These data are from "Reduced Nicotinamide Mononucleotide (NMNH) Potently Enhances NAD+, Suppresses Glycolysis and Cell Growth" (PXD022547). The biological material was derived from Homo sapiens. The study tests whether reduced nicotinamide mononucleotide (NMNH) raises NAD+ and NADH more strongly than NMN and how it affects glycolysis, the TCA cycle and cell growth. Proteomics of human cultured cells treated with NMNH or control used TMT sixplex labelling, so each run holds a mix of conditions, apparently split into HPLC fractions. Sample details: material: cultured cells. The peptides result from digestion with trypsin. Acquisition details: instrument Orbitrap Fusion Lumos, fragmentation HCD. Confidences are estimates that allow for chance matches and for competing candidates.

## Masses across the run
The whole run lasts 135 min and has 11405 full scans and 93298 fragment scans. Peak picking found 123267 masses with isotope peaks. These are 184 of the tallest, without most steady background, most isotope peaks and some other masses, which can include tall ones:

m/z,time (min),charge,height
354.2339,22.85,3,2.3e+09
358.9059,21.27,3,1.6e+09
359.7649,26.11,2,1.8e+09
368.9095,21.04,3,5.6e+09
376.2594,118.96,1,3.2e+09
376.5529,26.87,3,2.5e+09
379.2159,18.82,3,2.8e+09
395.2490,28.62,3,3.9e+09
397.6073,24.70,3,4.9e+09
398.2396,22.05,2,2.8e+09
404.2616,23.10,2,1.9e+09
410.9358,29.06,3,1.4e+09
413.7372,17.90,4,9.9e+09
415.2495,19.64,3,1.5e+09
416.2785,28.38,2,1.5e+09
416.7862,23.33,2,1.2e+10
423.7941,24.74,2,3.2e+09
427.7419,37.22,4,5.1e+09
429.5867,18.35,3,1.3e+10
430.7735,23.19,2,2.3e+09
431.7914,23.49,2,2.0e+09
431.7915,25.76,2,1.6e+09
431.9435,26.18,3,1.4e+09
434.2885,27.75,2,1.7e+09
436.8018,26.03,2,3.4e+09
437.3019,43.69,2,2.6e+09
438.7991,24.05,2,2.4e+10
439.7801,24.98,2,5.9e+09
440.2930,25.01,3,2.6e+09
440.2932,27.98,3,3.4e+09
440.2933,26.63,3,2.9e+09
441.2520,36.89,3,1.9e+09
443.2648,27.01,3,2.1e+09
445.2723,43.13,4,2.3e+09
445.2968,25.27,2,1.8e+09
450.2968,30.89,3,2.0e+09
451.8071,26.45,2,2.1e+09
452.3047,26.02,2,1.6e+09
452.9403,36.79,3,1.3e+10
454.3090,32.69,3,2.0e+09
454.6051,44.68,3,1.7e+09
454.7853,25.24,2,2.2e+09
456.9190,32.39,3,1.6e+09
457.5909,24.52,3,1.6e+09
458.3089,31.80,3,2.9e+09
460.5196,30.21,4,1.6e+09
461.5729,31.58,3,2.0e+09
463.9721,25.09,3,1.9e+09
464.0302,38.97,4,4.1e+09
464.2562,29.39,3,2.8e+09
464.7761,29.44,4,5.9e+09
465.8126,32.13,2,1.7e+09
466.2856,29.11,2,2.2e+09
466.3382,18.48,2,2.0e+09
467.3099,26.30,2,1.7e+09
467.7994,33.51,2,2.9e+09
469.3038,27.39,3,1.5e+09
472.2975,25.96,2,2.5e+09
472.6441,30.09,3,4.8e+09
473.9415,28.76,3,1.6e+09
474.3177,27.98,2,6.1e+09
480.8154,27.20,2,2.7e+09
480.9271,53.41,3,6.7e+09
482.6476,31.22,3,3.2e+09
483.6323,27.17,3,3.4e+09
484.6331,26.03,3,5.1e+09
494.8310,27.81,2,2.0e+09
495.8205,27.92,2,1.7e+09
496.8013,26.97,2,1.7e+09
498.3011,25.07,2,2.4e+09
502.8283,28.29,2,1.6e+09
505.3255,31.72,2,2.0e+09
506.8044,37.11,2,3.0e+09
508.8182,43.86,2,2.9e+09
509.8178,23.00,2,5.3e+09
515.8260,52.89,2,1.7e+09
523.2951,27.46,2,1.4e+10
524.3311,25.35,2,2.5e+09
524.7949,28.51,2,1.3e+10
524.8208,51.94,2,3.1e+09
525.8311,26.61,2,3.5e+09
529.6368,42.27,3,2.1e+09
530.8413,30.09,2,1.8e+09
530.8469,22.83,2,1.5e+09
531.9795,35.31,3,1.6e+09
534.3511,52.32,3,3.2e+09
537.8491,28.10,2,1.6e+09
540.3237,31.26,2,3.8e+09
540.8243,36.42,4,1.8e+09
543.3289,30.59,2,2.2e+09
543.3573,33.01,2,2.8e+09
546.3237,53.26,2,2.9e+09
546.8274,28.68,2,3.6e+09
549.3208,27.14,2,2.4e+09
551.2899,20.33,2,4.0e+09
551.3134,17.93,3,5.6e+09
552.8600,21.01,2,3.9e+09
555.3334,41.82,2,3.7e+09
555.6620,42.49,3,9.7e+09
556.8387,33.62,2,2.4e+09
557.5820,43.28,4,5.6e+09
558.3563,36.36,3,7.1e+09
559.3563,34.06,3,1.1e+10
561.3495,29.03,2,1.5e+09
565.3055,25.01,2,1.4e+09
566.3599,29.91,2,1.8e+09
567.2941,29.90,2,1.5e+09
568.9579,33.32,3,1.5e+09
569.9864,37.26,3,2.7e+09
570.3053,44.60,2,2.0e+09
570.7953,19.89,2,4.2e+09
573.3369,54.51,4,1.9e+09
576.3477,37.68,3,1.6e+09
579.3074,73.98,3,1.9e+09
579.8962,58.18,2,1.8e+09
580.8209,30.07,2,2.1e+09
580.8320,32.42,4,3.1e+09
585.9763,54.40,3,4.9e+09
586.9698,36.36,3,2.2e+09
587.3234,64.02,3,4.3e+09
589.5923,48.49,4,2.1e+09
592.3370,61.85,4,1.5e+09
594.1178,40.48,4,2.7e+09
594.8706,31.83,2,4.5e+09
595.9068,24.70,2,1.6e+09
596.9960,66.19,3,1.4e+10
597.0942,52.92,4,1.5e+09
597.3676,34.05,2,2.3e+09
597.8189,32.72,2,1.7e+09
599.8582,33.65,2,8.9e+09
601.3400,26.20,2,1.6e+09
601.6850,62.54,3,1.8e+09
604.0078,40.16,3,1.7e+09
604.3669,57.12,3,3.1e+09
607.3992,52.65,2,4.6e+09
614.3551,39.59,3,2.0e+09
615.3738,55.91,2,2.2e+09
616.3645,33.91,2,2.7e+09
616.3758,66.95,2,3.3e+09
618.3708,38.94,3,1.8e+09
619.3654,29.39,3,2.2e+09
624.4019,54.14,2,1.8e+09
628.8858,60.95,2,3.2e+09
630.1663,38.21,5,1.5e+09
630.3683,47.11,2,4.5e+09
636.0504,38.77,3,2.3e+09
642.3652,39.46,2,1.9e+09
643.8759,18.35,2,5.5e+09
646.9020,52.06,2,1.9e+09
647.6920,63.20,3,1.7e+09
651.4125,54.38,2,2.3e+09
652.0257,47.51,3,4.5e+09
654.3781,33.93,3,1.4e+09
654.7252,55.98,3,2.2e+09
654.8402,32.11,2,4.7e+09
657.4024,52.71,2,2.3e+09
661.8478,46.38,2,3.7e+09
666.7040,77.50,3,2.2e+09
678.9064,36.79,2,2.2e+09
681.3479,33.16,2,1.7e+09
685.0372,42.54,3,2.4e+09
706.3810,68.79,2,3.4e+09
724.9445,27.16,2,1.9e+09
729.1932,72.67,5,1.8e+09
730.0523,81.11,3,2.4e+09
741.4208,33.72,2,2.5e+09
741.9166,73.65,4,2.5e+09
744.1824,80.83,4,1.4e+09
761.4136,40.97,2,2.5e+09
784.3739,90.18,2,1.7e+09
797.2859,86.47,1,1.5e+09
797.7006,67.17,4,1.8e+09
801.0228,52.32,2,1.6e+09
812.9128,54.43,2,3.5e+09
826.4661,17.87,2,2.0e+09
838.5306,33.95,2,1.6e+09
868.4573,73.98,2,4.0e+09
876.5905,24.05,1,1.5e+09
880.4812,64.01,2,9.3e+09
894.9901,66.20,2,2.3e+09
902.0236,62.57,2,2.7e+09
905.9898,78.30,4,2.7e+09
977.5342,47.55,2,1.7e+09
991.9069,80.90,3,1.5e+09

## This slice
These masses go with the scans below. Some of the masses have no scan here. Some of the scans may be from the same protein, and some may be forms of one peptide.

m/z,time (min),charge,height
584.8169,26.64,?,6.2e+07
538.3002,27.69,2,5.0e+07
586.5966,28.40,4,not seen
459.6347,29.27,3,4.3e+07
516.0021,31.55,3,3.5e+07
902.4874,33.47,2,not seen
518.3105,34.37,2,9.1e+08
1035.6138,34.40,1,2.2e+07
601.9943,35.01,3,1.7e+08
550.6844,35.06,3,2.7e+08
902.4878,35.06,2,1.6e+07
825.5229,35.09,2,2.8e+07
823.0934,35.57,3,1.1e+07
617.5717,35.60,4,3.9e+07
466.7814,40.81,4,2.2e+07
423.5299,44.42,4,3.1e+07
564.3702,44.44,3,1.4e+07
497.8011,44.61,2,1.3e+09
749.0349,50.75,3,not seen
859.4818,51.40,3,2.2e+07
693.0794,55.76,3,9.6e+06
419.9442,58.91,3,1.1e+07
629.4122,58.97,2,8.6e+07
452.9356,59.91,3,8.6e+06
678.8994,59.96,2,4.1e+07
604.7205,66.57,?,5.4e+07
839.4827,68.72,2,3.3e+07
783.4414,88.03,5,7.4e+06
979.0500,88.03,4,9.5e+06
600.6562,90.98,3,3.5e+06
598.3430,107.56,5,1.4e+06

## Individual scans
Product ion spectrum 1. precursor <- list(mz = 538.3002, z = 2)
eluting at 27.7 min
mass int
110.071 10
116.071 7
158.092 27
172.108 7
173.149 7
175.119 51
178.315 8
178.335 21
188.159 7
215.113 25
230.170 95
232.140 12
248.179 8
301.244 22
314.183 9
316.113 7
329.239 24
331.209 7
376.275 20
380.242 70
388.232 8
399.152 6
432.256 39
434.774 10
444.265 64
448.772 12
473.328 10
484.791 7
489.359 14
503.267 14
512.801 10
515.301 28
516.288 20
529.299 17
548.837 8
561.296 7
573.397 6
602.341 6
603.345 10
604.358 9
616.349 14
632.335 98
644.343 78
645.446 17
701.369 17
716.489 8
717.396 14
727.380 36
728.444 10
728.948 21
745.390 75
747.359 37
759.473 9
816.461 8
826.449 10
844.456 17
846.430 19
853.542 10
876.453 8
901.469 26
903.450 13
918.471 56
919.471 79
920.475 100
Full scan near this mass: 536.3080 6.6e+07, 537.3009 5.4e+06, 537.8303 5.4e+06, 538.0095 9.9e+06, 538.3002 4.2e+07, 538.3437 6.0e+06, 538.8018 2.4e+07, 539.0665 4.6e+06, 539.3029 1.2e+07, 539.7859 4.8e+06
Peptide: (tmt)-VDAETVGR
Probability correct: 0.99
Alternative assignments: none close
From: Uridine 5'-monophosphate synthase (UMPS, P11172)
Peaks accounted for: 158.09 y1-NH3 | 175.12 y1 | 215.11 y2-NH3 | 230.17 whole tag | 232.14 y2 | 301.24 a1 | 314.18 y3-NH3 | 316.11 internal-DAE | 329.24 b1 | 331.21 y3 | 432.26 y4 | 444.27 b2 | 515.30 b3 | 529.30 prec-H2O++ | 561.30 y5 | 616.35 a4 | 632.34 y6 | 644.34 b4 | 717.40 a5 | 727.38 b5-H2O | 745.39 b5 | 747.36 y7 | 816.46 a6 | 826.45 b6-H2O | 844.46 b6 | 901.47 b7

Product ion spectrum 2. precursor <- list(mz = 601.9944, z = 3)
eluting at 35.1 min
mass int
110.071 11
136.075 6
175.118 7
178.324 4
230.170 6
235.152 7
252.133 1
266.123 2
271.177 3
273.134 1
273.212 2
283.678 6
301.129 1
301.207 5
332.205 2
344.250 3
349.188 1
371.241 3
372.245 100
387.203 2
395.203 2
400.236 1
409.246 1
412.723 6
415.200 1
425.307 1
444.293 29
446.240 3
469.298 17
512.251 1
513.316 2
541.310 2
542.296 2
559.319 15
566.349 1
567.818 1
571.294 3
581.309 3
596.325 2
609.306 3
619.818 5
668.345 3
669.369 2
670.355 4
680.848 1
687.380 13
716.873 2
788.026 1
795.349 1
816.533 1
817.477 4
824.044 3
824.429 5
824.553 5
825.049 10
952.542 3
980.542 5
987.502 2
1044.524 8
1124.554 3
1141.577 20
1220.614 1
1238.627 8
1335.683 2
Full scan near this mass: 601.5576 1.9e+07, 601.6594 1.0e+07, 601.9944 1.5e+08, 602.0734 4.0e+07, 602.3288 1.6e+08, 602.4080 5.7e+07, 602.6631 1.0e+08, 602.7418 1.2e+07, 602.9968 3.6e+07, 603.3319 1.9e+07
Peptide: (tmt)-AAPPPPGYHQN(deam)GVIR
Probability correct: 0.99
Alternative assignments: none close
From: Unconventional myosin-Ie (MYO1E, Q12965)
Peaks accounted for: 110.07 imm H | 136.08 imm Y | 175.12 y1 | 230.17 whole tag | 252.13 internal-PPG | 266.12 internal-HQ | 271.18 y2-NH3 | 273.13 internal-YH-CO | 273.21 a1 | 301.13 internal-YH | 301.21 b1 | 344.25 a2 | 349.19 internal-PPPG | 372.25 b2 | 412.72 y7++ | 415.20 internal-PPGY | 444.29 y4 | 446.24 internal-PPPPG | 469.30 b3 | 512.25 internal-PPPGY | 542.30 y5-NH3 | 559.32 y5 | 566.35 b4 | 571.29 y10++ | 596.33 prec-NH3+++ | 609.31 internal-PPPPGY | 619.82 y11++ | 668.35 y12++ | 670.36 y6-NH3 | 680.85 b11++ | 687.38 y6 | 716.87 y13++ | 817.48 b7 | 952.54 a8 | 980.54 b8 | 987.50 y8 | 1044.52 y9 | 1124.55 y10-NH3 | 1141.58 y10 | 1238.63 y11 | 1335.68 y12

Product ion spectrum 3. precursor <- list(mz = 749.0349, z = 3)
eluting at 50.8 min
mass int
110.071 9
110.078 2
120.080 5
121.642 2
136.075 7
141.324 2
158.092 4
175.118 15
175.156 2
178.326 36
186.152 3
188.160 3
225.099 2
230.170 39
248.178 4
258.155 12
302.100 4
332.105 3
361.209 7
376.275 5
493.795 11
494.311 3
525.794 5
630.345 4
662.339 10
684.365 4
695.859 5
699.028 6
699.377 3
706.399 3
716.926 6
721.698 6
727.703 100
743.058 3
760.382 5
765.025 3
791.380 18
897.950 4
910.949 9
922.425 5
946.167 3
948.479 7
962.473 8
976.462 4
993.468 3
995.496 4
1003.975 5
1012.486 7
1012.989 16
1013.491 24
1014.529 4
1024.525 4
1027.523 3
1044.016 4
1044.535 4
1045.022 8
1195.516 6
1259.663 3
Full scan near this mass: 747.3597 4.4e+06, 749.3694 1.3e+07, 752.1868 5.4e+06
Peptide: (tmt)-MTAEEMASDELK(tmt)EM(ox)R
Probability correct: 0.99
Alternative assignments: none close
From: Transcription elongation factor A protein 1 (TCEA1, P23193)
Peaks accounted for: 158.09 y1-NH3 | 175.12 y1 | 230.17 whole tag | 258.16 y2-CH4SO | 361.21 b1 | 493.80 y6-CH4SO++ | 525.79 y6++ | 662.34 b4 | 727.70 prec-CH4SO+++ | 791.38 b5 | 897.95 b12++ | 922.43 b6 | 962.47 b13++ | 993.47 b7 | 1195.52 b9

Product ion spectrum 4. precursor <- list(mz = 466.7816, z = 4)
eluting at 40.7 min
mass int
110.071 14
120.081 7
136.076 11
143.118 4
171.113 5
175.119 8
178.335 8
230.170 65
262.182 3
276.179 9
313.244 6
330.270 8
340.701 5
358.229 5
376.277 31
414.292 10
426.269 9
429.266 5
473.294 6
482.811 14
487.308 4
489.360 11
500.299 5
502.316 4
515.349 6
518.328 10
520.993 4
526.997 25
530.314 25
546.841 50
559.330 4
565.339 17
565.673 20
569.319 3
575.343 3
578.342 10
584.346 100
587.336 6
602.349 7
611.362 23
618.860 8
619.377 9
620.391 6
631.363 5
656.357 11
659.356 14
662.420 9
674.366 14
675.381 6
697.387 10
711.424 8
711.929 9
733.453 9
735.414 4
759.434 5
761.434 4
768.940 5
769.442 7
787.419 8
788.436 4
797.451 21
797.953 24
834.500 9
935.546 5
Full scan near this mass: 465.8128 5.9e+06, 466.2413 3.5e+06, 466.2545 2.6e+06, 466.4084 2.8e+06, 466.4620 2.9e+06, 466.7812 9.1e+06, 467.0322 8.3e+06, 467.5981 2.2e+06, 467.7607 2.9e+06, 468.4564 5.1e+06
Peptide: IGDK(tmt)EGALTAFRK(tmt)
Probability correct: 0.99
Alternative assignments: none close
From: 26S proteasome non-ATPase regulatory subunit 6 (PSMD6, Q15008)
Peaks accounted for: 120.08 imm F | 143.12 a2 | 171.11 b2 | 230.17 whole tag | 376.28 y1 | 426.27 y5++ | 473.29 internal-DK(tmt) | 482.81 y6++ | 487.31 internal-K(tmt)E | 515.35 y2-NH3 | 518.33 y7++ | 527.00 y10+++ | 530.31 internal-GDK(tmt) | 546.84 y8++ | 565.34 y11+++ | 565.67 y11+++ iso1 | 584.35 y12+++ | 611.36 y9++ | 659.36 internal-GDK(tmt)E | 662.42 y3-NH3 | 733.45 y4-NH3 | 834.50 y5-NH3

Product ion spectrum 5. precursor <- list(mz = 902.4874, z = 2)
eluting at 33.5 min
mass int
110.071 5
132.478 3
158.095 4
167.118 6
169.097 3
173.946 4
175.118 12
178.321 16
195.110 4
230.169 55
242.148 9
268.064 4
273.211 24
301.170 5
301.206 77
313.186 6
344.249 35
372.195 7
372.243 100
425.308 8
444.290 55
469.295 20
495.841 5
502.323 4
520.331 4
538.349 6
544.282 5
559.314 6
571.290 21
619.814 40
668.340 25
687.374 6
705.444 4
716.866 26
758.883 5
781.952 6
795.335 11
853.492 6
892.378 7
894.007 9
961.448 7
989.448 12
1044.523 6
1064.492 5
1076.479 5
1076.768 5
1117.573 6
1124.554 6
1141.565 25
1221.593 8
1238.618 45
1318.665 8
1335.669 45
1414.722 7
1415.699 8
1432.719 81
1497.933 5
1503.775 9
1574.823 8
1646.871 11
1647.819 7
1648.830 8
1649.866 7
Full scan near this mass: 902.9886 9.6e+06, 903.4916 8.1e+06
Same neutral mass as scan 2, at another charge, but 2 min earlier. Shared peaks include that scan's y9, y10, y10++, y11, y11++, y12, y12++ and y13++.
Peptide: (tmt)-AAPPPPGYHQN(deam)GVIR
Probability correct: 0.99
Alternative assignments: none close
From: Unconventional myosin-Ie (MYO1E, Q12965)
Peaks accounted for: 110.07 imm H | 158.10 y1-NH3 | 167.12 internal-PP-CO | 169.10 internal-AP | 175.12 y1 | 195.11 internal-PP | 230.17 whole tag | 273.21 a1 | 301.21 b1 | 344.25 a2 | 372.24 b2 | 444.29 y4 | 469.30 b3 | 559.31 y5 | 571.29 y10++ | 619.81 y11++ | 668.34 y12++ | 687.37 y6 | 716.87 y13++ | 758.88 b13++ | 1044.52 y9 | 1124.55 y10-NH3 | 1141.57 y10 | 1221.59 y11-NH3 | 1238.62 y11 | 1335.67 y12 | 1415.70 y13-NH3 | 1432.72 y13 | 1503.78 y14

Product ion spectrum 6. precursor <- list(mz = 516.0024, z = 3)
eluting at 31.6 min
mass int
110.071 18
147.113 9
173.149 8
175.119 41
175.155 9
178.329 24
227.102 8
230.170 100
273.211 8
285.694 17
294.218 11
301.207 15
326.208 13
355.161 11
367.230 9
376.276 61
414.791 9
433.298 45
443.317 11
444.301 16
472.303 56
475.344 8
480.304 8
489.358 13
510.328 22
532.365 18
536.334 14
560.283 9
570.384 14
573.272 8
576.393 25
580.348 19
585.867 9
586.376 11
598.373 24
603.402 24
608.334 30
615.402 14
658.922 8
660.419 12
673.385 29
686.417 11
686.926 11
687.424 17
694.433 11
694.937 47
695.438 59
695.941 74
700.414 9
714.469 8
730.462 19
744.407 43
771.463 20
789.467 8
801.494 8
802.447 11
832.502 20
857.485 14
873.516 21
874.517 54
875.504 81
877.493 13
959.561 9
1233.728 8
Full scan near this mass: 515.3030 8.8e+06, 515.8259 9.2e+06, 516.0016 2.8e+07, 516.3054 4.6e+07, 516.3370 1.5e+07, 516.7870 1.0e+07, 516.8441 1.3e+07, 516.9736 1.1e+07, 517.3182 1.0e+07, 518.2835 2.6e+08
Peptide: (tmt)-K(tmt)LQDQVK(tmt)
Probability correct: 0.80
Alternative assignments: something else, probability 0.20
From: U3 small nucleolar ribonucleoprotein protein MPP10 (MPHOSPH10, O00566) (or a close relative), if the peptide is right
Peaks accounted for: 230.17 whole tag | 294.22 b1++ | 376.28 y1 | 414.79 b3++ | 472.30 b4++ | 475.34 y2 | 510.33 prec-NH3+++ | 536.33 b5++ | 585.87 b6++ | 586.38 y3-NH3 | 603.40 y3 | 700.41 y4-H2O

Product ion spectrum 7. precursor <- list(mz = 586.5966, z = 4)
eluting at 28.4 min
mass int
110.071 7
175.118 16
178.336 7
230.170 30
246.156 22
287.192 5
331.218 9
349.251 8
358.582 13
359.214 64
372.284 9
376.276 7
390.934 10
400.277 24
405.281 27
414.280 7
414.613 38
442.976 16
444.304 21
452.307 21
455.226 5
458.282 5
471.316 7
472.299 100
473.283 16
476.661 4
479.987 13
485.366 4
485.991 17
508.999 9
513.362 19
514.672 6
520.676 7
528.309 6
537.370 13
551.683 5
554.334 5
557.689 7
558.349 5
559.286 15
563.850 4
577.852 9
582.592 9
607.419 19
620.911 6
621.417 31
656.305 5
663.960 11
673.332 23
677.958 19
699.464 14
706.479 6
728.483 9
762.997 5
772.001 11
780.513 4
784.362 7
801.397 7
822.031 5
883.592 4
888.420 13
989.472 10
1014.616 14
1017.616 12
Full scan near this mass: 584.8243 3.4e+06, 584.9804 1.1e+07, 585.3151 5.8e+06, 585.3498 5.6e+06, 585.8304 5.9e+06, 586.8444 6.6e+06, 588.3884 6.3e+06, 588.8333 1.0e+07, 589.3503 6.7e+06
Peptide: (tmt)-K(tmt)K(tmt)EPAITSQNSPEAR
Probability correct: 0.99
Alternative assignments: none close
From: Transcription elongation factor A protein 1 (TCEA1, P23193)
Peaks accounted for: 175.12 y1 | 230.17 whole tag | 246.16 y2 | 358.58 b3+++ | 390.93 b4+++ | 414.61 b5+++ | 452.31 b6+++ | 455.23 y4-NH3 | 485.99 b7+++ | 537.37 b3++ | 557.69 b9+++ | 559.29 y5 | 621.42 b5++ | 656.31 y6-NH3 | 673.33 y6 | 677.96 b6++ | 728.48 b7++ | 763.00 b8-H2O++ | 772.00 b8++ | 784.36 y7-NH3 | 801.40 y7 | 888.42 y8 | 989.47 y9

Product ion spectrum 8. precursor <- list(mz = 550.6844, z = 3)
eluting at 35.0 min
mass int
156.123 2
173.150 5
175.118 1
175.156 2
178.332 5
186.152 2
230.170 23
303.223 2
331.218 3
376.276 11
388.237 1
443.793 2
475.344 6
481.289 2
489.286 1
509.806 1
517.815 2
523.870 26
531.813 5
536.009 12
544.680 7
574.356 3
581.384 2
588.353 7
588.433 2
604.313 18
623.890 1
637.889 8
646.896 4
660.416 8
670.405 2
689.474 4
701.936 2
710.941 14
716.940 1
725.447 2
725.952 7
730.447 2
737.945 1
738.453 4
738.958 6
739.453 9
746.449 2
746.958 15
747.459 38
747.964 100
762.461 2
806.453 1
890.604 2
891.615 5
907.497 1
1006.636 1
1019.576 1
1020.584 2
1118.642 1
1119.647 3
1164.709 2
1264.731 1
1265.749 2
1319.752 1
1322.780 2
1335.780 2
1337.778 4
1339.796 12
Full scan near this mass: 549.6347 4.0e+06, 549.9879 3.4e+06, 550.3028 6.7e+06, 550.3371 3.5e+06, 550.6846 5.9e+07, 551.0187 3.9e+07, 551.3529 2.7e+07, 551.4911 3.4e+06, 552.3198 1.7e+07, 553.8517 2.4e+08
Peptide: (tmt)-TGTDK(tmt)TLVK(tmt)
Probability correct: 0.99
Alternative assignments: none close
From: Coactosin-like protein (COTL1, Q14019)
Peaks accounted for: 230.17 whole tag | 303.22 a1 | 331.22 b1 | 376.28 y1 | 388.24 b2 | 475.34 y2 | 481.29 b5++ | 489.29 b3 | 523.87 y5++ | 531.81 b6++ | 544.68 prec-H2O+++ | 581.38 y6++ | 588.35 b7++ | 588.43 y3 | 604.31 b4 | 637.89 b8++ | 660.42 y8++ | 689.47 y4

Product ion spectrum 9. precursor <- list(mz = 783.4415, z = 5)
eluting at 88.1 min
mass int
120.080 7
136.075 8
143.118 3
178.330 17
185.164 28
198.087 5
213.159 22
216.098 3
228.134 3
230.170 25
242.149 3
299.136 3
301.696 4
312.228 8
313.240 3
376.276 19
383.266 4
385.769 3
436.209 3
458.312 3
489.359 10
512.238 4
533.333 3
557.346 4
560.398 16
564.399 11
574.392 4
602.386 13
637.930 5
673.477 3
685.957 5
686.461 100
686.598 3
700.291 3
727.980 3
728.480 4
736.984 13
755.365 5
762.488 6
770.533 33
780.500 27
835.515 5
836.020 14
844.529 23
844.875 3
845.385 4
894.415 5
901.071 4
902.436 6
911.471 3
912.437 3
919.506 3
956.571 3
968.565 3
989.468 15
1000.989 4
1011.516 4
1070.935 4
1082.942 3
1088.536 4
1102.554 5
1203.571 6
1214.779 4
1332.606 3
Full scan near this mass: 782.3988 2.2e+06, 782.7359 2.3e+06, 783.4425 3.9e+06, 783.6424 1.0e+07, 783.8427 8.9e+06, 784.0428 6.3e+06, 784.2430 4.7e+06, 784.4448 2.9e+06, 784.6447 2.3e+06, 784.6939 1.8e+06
Peptide: IVVAGNNEDVSFSRPADLDLIQSTPFK(tmt)PLALK(tmt)
Probability correct: 0.99
Alternative assignments: none close
From: Mitochondrial fission factor (MFF, Q9GZY8)
Peaks accounted for: 120.08 imm F | 185.16 a2 | 198.09 internal-QS-H2O | 213.16 b2 | 216.10 internal-QS | 228.13 internal-VAG | 230.17 whole tag | 242.15 internal-IQ | 312.23 b3 | 376.28 y1 | 383.27 b4 | 385.77 y5++ | 489.36 y2 | 512.24 internal-PADLD | 560.40 y3 | 564.40 y6++ | 602.39 internal-PFK(tmt) | 637.93 y7++ | 673.48 y4 | 686.46 y8++ | 727.98 y9-H2O++ | 728.48 y9-H2O++ iso1 | 736.98 y9++ | 770.53 y5 | 780.50 y10++ | 835.52 y11-H2O++ | 836.02 y11-NH3++ | 844.53 y11++ | 901.07 y12++ | 912.44 b9 | 1011.52 b10

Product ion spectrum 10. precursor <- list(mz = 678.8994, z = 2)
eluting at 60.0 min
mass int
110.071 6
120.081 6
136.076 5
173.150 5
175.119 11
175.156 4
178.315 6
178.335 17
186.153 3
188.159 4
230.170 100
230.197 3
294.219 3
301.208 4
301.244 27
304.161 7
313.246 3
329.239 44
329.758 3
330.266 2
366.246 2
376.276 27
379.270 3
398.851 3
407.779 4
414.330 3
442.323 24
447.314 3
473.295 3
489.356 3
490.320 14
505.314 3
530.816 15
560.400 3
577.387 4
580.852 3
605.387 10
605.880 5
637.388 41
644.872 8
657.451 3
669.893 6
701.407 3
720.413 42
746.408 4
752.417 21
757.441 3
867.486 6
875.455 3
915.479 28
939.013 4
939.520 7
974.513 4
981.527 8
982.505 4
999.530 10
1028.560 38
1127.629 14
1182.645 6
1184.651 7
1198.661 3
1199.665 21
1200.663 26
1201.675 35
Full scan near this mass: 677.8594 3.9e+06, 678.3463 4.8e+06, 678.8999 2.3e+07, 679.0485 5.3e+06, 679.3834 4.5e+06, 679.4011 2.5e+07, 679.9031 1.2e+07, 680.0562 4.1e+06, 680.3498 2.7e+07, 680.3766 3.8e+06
Peptide: (tmt)-VLYDFNK(tmt)
Probability correct: 0.99
Alternative assignments: none close
From: U3 small nucleolar ribonucleoprotein protein MPP10 (MPHOSPH10, O00566)
Peaks accounted for: 120.08 imm F | 136.08 imm Y | 230.17 whole tag | 301.24 a1 | 329.24 b1 | 376.28 y1 | 414.33 a2 | 442.32 b2 | 473.30 y2-NH3 | 490.32 y2 | 577.39 a3 | 605.39 b3 | 637.39 y3 | 669.89 prec-H2O++ | 720.41 b4 | 752.42 y4 | 867.49 b5 | 915.48 y5 | 981.53 b6 | 1028.56 y6

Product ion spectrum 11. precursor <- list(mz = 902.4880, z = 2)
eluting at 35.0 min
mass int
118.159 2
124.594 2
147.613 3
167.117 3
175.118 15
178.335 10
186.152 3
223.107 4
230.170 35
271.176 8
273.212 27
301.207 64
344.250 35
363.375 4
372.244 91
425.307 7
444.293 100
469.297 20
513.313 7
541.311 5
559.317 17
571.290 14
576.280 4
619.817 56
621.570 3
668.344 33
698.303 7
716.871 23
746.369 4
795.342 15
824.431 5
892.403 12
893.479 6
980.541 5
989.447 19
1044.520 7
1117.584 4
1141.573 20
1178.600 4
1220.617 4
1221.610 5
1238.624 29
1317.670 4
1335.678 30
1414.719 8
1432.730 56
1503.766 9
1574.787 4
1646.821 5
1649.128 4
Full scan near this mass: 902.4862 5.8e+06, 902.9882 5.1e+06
The same neutral mass as scan 2, at another charge and at about the same time. Shared peaks include scan 2's y9, y10, y10++, y11, y11++, y12, y12++ and y13++.
Peptide: (tmt)-AAPPPPGYHQN(deam)GVIR
Probability correct: 0.99
Alternative assignments: none close
From: Unconventional myosin-Ie (MYO1E, Q12965)
Peaks accounted for: 175.12 y1 | 230.17 whole tag | 271.18 y2-NH3 | 273.21 a1 | 301.21 b1 | 344.25 a2 | 372.24 b2 | 444.29 y4 | 469.30 b3 | 559.32 y5 | 571.29 y10++ | 619.82 y11++ | 668.34 y12++ | 716.87 y13++ | 824.43 y7 | 893.48 prec-H2O++ | 980.54 b8 | 1044.52 y9 | 1141.57 y10 | 1221.61 y11-NH3 | 1238.62 y11 | 1335.68 y12 | 1432.73 y13 | 1503.77 y14

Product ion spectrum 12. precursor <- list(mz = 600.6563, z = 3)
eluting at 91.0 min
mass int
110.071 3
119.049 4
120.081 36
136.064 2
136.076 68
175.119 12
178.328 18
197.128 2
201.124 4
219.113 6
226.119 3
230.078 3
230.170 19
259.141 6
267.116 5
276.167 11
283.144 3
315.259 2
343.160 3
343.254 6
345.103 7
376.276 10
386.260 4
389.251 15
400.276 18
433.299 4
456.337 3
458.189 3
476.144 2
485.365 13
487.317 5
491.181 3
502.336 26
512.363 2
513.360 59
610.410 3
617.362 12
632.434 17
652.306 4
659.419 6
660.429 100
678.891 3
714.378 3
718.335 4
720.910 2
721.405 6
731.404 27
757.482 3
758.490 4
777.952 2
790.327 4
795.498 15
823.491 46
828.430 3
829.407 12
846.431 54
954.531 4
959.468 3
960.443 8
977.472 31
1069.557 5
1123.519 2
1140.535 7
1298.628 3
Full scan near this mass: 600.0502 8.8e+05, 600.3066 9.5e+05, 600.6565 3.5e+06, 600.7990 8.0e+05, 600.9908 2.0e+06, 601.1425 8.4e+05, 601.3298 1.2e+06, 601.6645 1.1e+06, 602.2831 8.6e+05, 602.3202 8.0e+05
Peptide: (tmt)-IGLFYMDNDLITR
Probability correct: 0.99
Alternative assignments: none close
From: 26S proteasome non-ATPase regulatory subunit 6 (PSMD6, Q15008)
Peaks accounted for: 120.08 imm F | 136.08 imm Y | 175.12 y1 | 230.08 internal-DN | 230.17 whole tag | 259.14 y2-NH3 | 276.17 y2 | 315.26 a1 | 343.16 internal-NDL | 343.25 b1 | 345.10 internal-DND | 389.25 y3 | 400.28 b2 | 458.19 internal-DNDL | 476.14 internal-MDND | 485.37 a3 | 502.34 y4 | 513.36 b3 | 617.36 y5 | 632.43 a4 | 660.43 b4 | 714.38 y6-NH3 | 731.40 y6 | 795.50 a5 | 823.49 b5 | 829.41 y7-NH3 | 846.43 y7 | 954.53 b6 | 959.47 y8-H2O | 960.44 y8-NH3 | 977.47 y8 | 1069.56 b7 | 1123.52 y9-NH3 | 1140.54 y9 | 1298.63 b9

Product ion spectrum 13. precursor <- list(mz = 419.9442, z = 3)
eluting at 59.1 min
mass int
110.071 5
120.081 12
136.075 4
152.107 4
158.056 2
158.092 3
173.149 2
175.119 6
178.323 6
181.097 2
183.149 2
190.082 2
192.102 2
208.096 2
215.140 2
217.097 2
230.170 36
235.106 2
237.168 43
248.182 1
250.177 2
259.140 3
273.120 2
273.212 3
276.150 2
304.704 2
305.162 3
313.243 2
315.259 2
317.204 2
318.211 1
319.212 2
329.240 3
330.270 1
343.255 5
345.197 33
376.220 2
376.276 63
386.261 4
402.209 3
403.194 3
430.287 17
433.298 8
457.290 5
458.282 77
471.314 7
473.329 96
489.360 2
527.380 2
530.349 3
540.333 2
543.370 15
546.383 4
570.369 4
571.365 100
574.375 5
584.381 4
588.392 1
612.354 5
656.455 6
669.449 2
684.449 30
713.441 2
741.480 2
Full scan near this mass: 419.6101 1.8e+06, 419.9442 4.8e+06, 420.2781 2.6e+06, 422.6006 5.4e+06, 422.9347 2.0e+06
Peptide: (tmt)-DLLLTPK(tmt)
Probability correct: 0.75
Alternative assignments: (tmt)-DLILTPK(tmt), probability 0.20
These differ only by I and L, which have the same mass.
From: Unconventional myosin-Ie (MYO1E, Q12965) (or a close relative)
Peaks accounted for (best match): 215.14 internal-LT | 230.17 whole tag | 237.17 y2++ | 317.20 a1 | 345.20 b1 | 376.28 y1 | 430.29 a2 | 458.28 b2 | 473.33 y2 | 543.37 a3 | 571.37 b3 | 574.38 y3 | 656.46 a4 | 669.45 y4-H2O | 684.45 b4

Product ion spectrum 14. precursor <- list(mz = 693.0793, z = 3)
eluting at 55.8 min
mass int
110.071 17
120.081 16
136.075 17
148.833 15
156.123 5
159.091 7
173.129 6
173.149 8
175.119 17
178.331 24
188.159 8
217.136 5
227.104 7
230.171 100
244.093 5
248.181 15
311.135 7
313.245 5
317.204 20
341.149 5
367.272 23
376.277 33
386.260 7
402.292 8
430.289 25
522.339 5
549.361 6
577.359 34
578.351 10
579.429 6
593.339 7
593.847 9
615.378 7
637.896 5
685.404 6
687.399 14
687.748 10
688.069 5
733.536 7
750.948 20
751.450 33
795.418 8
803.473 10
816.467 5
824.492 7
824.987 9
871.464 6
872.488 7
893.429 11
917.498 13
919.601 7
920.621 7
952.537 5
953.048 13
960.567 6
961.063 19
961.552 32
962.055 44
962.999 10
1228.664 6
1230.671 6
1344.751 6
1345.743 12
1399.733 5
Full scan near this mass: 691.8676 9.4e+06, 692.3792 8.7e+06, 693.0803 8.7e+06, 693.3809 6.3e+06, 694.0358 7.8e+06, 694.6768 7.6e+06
Peptide: (tmt)-SLFPENLQADK(tmt)K(tmt)
Probability correct: 0.99
Alternative assignments: none close
From: Unconventional myosin-Ie (MYO1E, Q12965)
Peaks accounted for: 120.08 imm F | 230.17 whole tag | 317.20 b1 | 341.15 internal-PEN | 367.27 y2++ | 376.28 y1 | 402.29 a2 | 430.29 b2 | 549.36 a3 | 577.36 b3 | 637.90 y7++ | 733.54 y2 | 750.95 y9++ | 751.45 y9++ iso1 | 917.50 b6 | 919.60 y4

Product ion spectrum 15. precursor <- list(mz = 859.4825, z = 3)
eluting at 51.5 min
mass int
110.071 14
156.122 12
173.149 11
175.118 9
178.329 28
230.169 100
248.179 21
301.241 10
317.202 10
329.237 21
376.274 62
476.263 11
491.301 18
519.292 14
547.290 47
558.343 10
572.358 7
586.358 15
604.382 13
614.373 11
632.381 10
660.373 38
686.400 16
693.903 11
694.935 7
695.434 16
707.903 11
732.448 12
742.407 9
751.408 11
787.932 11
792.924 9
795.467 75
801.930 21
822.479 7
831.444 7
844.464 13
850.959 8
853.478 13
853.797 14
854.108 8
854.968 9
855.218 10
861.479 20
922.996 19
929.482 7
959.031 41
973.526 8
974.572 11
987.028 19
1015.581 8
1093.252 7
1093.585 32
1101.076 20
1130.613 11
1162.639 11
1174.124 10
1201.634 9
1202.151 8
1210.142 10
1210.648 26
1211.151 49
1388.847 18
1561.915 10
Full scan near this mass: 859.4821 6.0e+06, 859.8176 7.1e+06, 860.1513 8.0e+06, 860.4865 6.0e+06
Peptide: (tmt)-STELPGK(tmt)NESTIEQIDK(tmt)
Probability correct: 0.99
Alternative assignments: none close
From: Tyrosine-protein phosphatase non-receptor type 12 (PTPN12, Q05209)
Peaks accounted for: 230.17 whole tag | 317.20 b1 | 376.27 y1 | 491.30 y2 | 519.29 a3 | 547.29 b3 | 586.36 b7++ | 604.38 y3 | 632.38 a4 | 660.37 b4 | 707.90 b9++ | 732.45 y4 | 742.41 b10-H2O++ | 751.41 b10++ | 792.92 b11-H2O++ | 801.93 b11++ | 844.46 y5-NH3 | 853.48 prec-H2O+++ | 853.80 prec-NH3+++ | 861.48 y5 | 923.00 b13++ | 959.03 y13++ | 974.57 y6 | 987.03 b14++ | 1015.58 y14++ | 1101.08 b16++ | 1130.61 y16++ | 1162.64 y8

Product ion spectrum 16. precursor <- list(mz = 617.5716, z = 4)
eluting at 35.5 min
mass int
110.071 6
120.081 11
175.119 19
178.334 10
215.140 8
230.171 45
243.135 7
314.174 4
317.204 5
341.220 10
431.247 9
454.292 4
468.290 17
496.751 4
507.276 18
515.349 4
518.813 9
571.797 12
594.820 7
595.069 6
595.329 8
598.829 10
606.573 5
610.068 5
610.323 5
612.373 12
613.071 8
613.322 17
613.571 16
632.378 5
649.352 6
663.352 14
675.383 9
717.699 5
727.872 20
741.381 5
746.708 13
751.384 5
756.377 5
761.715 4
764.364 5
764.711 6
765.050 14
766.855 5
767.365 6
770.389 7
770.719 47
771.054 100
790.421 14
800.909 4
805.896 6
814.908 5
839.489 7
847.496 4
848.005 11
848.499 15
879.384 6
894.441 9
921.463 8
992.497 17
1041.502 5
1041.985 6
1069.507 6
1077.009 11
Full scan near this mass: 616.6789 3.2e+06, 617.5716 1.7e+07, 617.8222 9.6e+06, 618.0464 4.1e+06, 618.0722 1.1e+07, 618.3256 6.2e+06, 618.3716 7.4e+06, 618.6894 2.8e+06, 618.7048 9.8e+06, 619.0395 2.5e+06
Peptide: (tmt)-SNFK(tmt)TC(cam)EESSFC(cam)K(tmt)R
Probability correct: 0.99
Alternative assignments: none close
From: Neutral alpha-glucosidase AB (GANAB, Q14697)
Peaks accounted for: 120.08 imm F | 175.12 y1 | 230.17 whole tag | 317.20 b1 | 431.25 b2 | 468.29 b4++ | 507.28 y6++ | 515.35 y2-NH3 | 518.81 b5++ | 571.80 y7++ | 598.83 b6++ | 613.07 prec-H2O++++ | 613.32 prec-NH3++++ | 613.57 prec-NH3++++ iso1 | 663.35 b7++ | 675.38 y3-NH3 | 717.70 y13+++ | 727.87 b8++ | 766.86 y10++ | 805.90 b10-H2O++ | 814.91 b10++

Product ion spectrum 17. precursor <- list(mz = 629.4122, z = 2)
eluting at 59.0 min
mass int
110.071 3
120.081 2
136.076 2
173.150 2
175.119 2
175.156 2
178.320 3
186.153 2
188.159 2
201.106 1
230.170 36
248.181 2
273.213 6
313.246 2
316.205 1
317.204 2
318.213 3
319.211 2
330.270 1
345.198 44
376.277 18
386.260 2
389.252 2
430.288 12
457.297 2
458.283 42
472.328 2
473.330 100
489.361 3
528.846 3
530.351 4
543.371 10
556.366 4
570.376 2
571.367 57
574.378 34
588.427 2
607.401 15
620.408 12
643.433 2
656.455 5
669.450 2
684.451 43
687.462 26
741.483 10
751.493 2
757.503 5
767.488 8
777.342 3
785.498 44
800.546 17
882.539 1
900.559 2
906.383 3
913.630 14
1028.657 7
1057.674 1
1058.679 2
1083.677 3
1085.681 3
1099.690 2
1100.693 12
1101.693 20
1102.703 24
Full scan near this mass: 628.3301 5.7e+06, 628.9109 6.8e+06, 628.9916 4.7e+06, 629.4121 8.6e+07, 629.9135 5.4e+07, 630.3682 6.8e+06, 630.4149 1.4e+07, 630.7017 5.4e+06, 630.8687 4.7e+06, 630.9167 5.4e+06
Peptide: (tmt)-DLLLTPK(tmt)
Probability correct: 0.80
Alternative assignments: (tmt)-DLILTPK(tmt), probability 0.20
These differ only by I and L, which have the same mass.
From: Unconventional myosin-Ie (MYO1E, Q12965) (or a close relative)
Peaks accounted for (best match): 230.17 whole tag | 317.20 a1 | 345.20 b1 | 376.28 y1 | 430.29 a2 | 458.28 b2 | 473.33 y2 | 543.37 a3 | 556.37 y3-H2O | 571.37 b3 | 574.38 y3 | 620.41 prec-H2O++ | 656.46 a4 | 669.45 y4-H2O | 684.45 b4 | 687.46 y4 | 757.50 a5 | 767.49 b5-H2O | 785.50 b5 | 800.55 y5 | 913.63 y6

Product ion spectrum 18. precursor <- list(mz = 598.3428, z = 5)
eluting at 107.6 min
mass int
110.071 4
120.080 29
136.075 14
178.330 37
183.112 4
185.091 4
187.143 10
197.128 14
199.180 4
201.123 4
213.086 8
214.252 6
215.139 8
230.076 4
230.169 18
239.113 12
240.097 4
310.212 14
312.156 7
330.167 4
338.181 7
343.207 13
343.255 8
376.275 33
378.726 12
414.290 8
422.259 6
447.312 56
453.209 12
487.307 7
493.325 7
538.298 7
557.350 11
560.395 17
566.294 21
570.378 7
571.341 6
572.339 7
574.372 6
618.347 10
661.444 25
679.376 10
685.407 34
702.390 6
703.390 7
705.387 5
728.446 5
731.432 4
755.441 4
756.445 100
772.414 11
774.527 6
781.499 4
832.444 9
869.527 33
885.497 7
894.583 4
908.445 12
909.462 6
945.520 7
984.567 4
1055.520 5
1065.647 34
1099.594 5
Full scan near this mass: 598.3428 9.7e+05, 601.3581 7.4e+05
Peptide: THVDILNDFTLDVMK(tmt)ELITLAK(tmt)
Probability correct: 0.99
Alternative assignments: none close
From: Uridine 5'-monophosphate synthase (UMPS, P11172)
Peaks accounted for: 110.07 imm H | 120.08 imm F | 230.17 whole tag | 239.11 b2 | 312.16 internal-TLD-H2O | 330.17 internal-TLD | 338.18 b3 | 376.28 y1 | 447.31 y2 | 453.21 b4 | 538.30 a5 | 560.40 y3 | 566.29 b5 | 618.35 internal-MK(tmt)E | 661.44 y4 | 679.38 b6 | 731.43 internal-MK(tmt)EL | 774.53 y5 | 908.45 b8 | 1055.52 b9

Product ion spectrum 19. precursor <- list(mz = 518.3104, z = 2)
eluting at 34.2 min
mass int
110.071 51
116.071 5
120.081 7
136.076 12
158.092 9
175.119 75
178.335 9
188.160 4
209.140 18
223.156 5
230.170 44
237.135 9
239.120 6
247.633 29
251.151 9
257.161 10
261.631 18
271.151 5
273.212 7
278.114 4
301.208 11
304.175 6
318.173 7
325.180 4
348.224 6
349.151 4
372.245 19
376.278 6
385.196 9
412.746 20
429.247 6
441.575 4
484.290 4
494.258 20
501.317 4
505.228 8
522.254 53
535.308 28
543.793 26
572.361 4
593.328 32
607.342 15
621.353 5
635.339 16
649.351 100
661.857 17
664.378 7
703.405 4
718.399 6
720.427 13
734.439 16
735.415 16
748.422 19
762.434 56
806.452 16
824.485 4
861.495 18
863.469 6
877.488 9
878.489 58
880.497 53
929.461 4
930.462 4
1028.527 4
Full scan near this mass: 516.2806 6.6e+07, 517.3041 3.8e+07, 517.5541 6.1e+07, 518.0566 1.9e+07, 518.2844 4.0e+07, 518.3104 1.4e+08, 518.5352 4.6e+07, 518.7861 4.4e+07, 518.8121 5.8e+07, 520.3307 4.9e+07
Peptide: (tmt)-AAYNLVR
Probability correct: 0.99
Alternative assignments: none close
From: Coactosin-like protein (COTL1, Q14019)
Peaks accounted for: 136.08 imm Y | 158.09 y1-NH3 | 175.12 y1 | 230.17 whole tag | 257.16 y2-NH3 | 273.21 a1 | 301.21 b1 | 349.15 internal-AYN | 372.25 b2 | 484.29 y4-NH3 | 501.32 y4 | 535.31 b3 | 621.35 a4 | 649.35 b4 | 664.38 y5 | 734.44 a5 | 735.42 y6 | 762.43 b5

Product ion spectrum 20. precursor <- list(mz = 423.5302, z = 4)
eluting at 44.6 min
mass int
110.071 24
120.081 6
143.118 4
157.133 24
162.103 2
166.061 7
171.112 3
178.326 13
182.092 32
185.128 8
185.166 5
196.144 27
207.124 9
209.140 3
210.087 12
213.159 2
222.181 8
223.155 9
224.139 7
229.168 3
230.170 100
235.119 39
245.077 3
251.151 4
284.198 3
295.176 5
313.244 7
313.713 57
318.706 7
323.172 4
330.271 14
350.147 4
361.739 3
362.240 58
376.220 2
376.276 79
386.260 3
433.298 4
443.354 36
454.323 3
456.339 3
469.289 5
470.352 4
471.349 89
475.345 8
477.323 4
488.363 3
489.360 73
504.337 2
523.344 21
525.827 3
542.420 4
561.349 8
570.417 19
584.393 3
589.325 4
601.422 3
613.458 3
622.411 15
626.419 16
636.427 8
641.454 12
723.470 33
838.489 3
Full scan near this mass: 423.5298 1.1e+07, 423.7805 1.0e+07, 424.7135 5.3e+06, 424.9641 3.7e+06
Peptide: K(tmt)LVAIVDPHIK(tmt)
Probability correct: 0.95
Alternative assignments: none close
From: Neutral alpha-glucosidase AB (GANAB, Q14697)
Peaks accounted for: 110.07 imm H | 143.12 internal-VA-CO | 157.13 internal-AI-CO | 171.11 internal-VA | 185.13 internal-AI | 185.17 internal-LV-CO | 207.12 internal-PH-CO | 213.16 internal-LV | 223.16 internal-HI-CO | 230.17 whole tag | 235.12 internal-PH | 251.15 internal-HI | 284.20 internal-LVA | 313.71 y3++ | 330.27 a1 | 350.15 internal-DPH | 362.24 y4++ | 376.28 y1 | 443.35 a2 | 454.32 b2-NH3 | 469.29 y6++ | 471.35 b2 | 489.36 y2 | 525.83 y7++ | 542.42 a3 | 561.35 y8++ | 570.42 b3 | 613.46 a4 | 626.42 y3 | 641.45 b4 | 723.47 y4

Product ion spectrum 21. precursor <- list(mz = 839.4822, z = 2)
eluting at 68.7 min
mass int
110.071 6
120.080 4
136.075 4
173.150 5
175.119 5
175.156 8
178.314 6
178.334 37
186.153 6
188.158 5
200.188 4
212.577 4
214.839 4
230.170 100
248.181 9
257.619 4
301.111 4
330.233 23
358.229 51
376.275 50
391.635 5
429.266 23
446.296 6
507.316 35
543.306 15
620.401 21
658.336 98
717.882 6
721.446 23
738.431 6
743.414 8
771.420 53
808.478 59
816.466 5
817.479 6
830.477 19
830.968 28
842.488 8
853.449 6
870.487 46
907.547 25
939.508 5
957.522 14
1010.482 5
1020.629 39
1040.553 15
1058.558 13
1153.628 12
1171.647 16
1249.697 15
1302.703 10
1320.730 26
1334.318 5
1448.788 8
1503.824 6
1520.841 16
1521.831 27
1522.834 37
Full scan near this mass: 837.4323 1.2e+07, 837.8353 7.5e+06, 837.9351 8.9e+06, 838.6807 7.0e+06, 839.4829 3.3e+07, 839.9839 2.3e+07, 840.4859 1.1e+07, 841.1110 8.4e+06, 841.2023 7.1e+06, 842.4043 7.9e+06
Peptide: (tmt)-QANDLVSTLMK(tmt)
Probability correct: 0.99
Alternative assignments: none close
From: Unconventional myosin-Ie (MYO1E, Q12965)
Peaks accounted for: 230.17 whole tag | 301.11 internal-AND | 330.23 a1 | 358.23 b1 | 376.28 y1 | 429.27 b2 | 507.32 y2 | 543.31 b3 | 620.40 y3 | 658.34 b4 | 721.45 y4 | 771.42 b5 | 808.48 y5 | 830.48 prec-H2O++ | 830.97 prec-NH3++ | 842.49 a6 | 853.45 b6-NH3 | 870.49 b6 | 907.55 y6 | 939.51 b7-H2O | 957.52 b7 | 1020.63 y7 | 1040.55 b8-H2O | 1058.56 b8 | 1153.63 b9-H2O | 1171.65 b9 | 1249.70 y9 | 1302.70 b10 | 1320.73 y10

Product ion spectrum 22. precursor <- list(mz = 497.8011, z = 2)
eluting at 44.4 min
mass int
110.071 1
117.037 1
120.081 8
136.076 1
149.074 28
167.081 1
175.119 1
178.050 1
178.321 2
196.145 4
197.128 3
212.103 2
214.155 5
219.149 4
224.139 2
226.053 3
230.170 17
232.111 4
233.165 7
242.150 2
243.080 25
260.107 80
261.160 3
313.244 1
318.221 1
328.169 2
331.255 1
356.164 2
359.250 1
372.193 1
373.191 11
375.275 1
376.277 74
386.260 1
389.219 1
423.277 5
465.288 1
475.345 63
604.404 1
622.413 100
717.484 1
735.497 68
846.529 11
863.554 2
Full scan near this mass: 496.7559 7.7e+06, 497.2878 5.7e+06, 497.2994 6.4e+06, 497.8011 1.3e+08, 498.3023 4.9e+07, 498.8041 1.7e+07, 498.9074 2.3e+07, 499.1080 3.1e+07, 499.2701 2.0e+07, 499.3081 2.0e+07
Peptide: unknown

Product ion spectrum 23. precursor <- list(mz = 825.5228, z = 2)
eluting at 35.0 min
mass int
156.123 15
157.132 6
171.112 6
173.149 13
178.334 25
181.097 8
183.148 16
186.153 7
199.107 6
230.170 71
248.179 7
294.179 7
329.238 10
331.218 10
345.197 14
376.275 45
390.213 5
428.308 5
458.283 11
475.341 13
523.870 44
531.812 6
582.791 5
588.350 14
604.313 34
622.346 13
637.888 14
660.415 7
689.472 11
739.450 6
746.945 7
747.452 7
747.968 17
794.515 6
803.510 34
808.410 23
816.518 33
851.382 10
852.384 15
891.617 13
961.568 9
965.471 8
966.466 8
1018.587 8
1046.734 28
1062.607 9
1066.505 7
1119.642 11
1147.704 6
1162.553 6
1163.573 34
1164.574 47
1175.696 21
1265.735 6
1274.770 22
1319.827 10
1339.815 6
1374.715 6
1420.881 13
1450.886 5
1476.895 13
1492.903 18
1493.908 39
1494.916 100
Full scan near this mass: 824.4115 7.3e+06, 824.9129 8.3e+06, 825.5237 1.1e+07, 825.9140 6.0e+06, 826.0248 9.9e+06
The same neutral mass as scan 8, in a different charge state and at about the same time. Recurring here: that scan's b6++, b7++, b8++, y1, y2, y4, y5++ and y8++.
Peptide: (tmt)-TGTDK(tmt)TLVK(tmt)
Probability correct: 0.98
Alternative assignments: none close
From: Coactosin-like protein (COTL1, Q14019)
Peaks accounted for: 230.17 whole tag | 331.22 b1 | 376.28 y1 | 475.34 y2 | 523.87 y5++ | 531.81 b6++ | 588.35 b7++ | 604.31 b4 | 637.89 b8++ | 660.42 y8++ | 689.47 y4 | 816.52 prec-H2O++ | 961.57 b5 | 1046.73 y5 | 1062.61 b6 | 1147.70 a7 | 1175.70 b7 | 1274.77 b8 | 1319.83 y8

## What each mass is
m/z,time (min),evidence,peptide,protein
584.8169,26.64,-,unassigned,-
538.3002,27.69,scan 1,(tmt)-VDAETVGR,UMPS
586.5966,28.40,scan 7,(tmt)-K(tmt)K(tmt)EPAITSQNSPEAR,TCEA1
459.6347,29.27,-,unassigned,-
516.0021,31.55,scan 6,(tmt)-K(tmt)LQDQVK(tmt) (uncertain),"MPHOSPH10 (or a close relative), if the peptide is right"
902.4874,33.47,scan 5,(tmt)-AAPPPPGYHQN(deam)GVIR,MYO1E
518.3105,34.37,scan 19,(tmt)-AAYNLVR,COTL1
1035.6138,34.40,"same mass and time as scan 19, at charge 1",(tmt)-AAYNLVR,COTL1
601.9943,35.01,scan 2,(tmt)-AAPPPPGYHQN(deam)GVIR,MYO1E
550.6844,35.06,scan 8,(tmt)-TGTDK(tmt)TLVK(tmt),COTL1
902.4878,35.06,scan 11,(tmt)-AAPPPPGYHQN(deam)GVIR,MYO1E
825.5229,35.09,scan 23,(tmt)-TGTDK(tmt)TLVK(tmt),COTL1
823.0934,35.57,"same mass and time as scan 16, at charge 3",(tmt)-SNFK(tmt)TC(cam)EESSFC(cam)K(tmt)R,GANAB
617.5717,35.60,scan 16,(tmt)-SNFK(tmt)TC(cam)EESSFC(cam)K(tmt)R,GANAB
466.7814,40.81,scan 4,IGDK(tmt)EGALTAFRK(tmt),PSMD6
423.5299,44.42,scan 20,K(tmt)LVAIVDPHIK(tmt),GANAB
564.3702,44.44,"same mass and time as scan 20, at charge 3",K(tmt)LVAIVDPHIK(tmt),GANAB
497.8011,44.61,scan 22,unassigned,-
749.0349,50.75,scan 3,(tmt)-MTAEEMASDELK(tmt)EM(ox)R,TCEA1
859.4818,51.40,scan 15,(tmt)-STELPGK(tmt)NESTIEQIDK(tmt),PTPN12
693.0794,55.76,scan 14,(tmt)-SLFPENLQADK(tmt)K(tmt),MYO1E
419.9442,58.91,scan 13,(tmt)-DLLLTPK(tmt) (I or L uncertain),MYO1E (or a close relative)
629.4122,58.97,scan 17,(tmt)-DLLLTPK(tmt) (I or L uncertain),MYO1E (or a close relative)
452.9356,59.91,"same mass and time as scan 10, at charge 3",(tmt)-VLYDFNK(tmt),MPHOSPH10
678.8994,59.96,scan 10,(tmt)-VLYDFNK(tmt),MPHOSPH10
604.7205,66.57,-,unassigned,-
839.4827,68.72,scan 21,(tmt)-QANDLVSTLMK(tmt),MYO1E
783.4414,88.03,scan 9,IVVAGNNEDVSFSRPADLDLIQSTPFK(tmt)PLALK(tmt),MFF
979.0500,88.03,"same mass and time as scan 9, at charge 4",IVVAGNNEDVSFSRPADLDLIQSTPFK(tmt)PLALK(tmt),MFF
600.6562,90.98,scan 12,(tmt)-IGLFYMDNDLITR,PSMD6
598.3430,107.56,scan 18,THVDILNDFTLDVMK(tmt)ELITLAK(tmt),UMPS

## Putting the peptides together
- Scans 1 and 18: 2 peptides of Uridine 5'-monophosphate synthase (UMPS, P11172). These scans cover residues 189-196 and 282-303 of its 480 residues.
- Scans 2, 5, 11, 13, 14, 17 and 21: 4 peptides of Unconventional myosin-Ie (MYO1E, Q12965). These scans cover residues 544-555, 568-578, 783-789 and 954-968 of its 1108 residues. 1 of the peptides could also come from a close relative.
- Scans 3 and 7: 2 peptides of Transcription elongation factor A protein 1 (TCEA1, P23193). These scans cover residues 90-104 and 223-237 of its 301 residues.
- Scans 4 and 12: 2 peptides of 26S proteasome non-ATPase regulatory subunit 6 (PSMD6, Q15008). These scans cover residues 114-126 and 147-159 of its 389 residues.
- Scans 8, 19 and 23: 2 peptides of Coactosin-like protein (COTL1, Q14019). These scans cover residues 12-18 and 94-102 of its 142 residues.
- Scans 16 and 20: 2 peptides of Neutral alpha-glucosidase AB (GANAB, Q14697). These scans cover residues 36-49 and 462-472 of its 944 residues.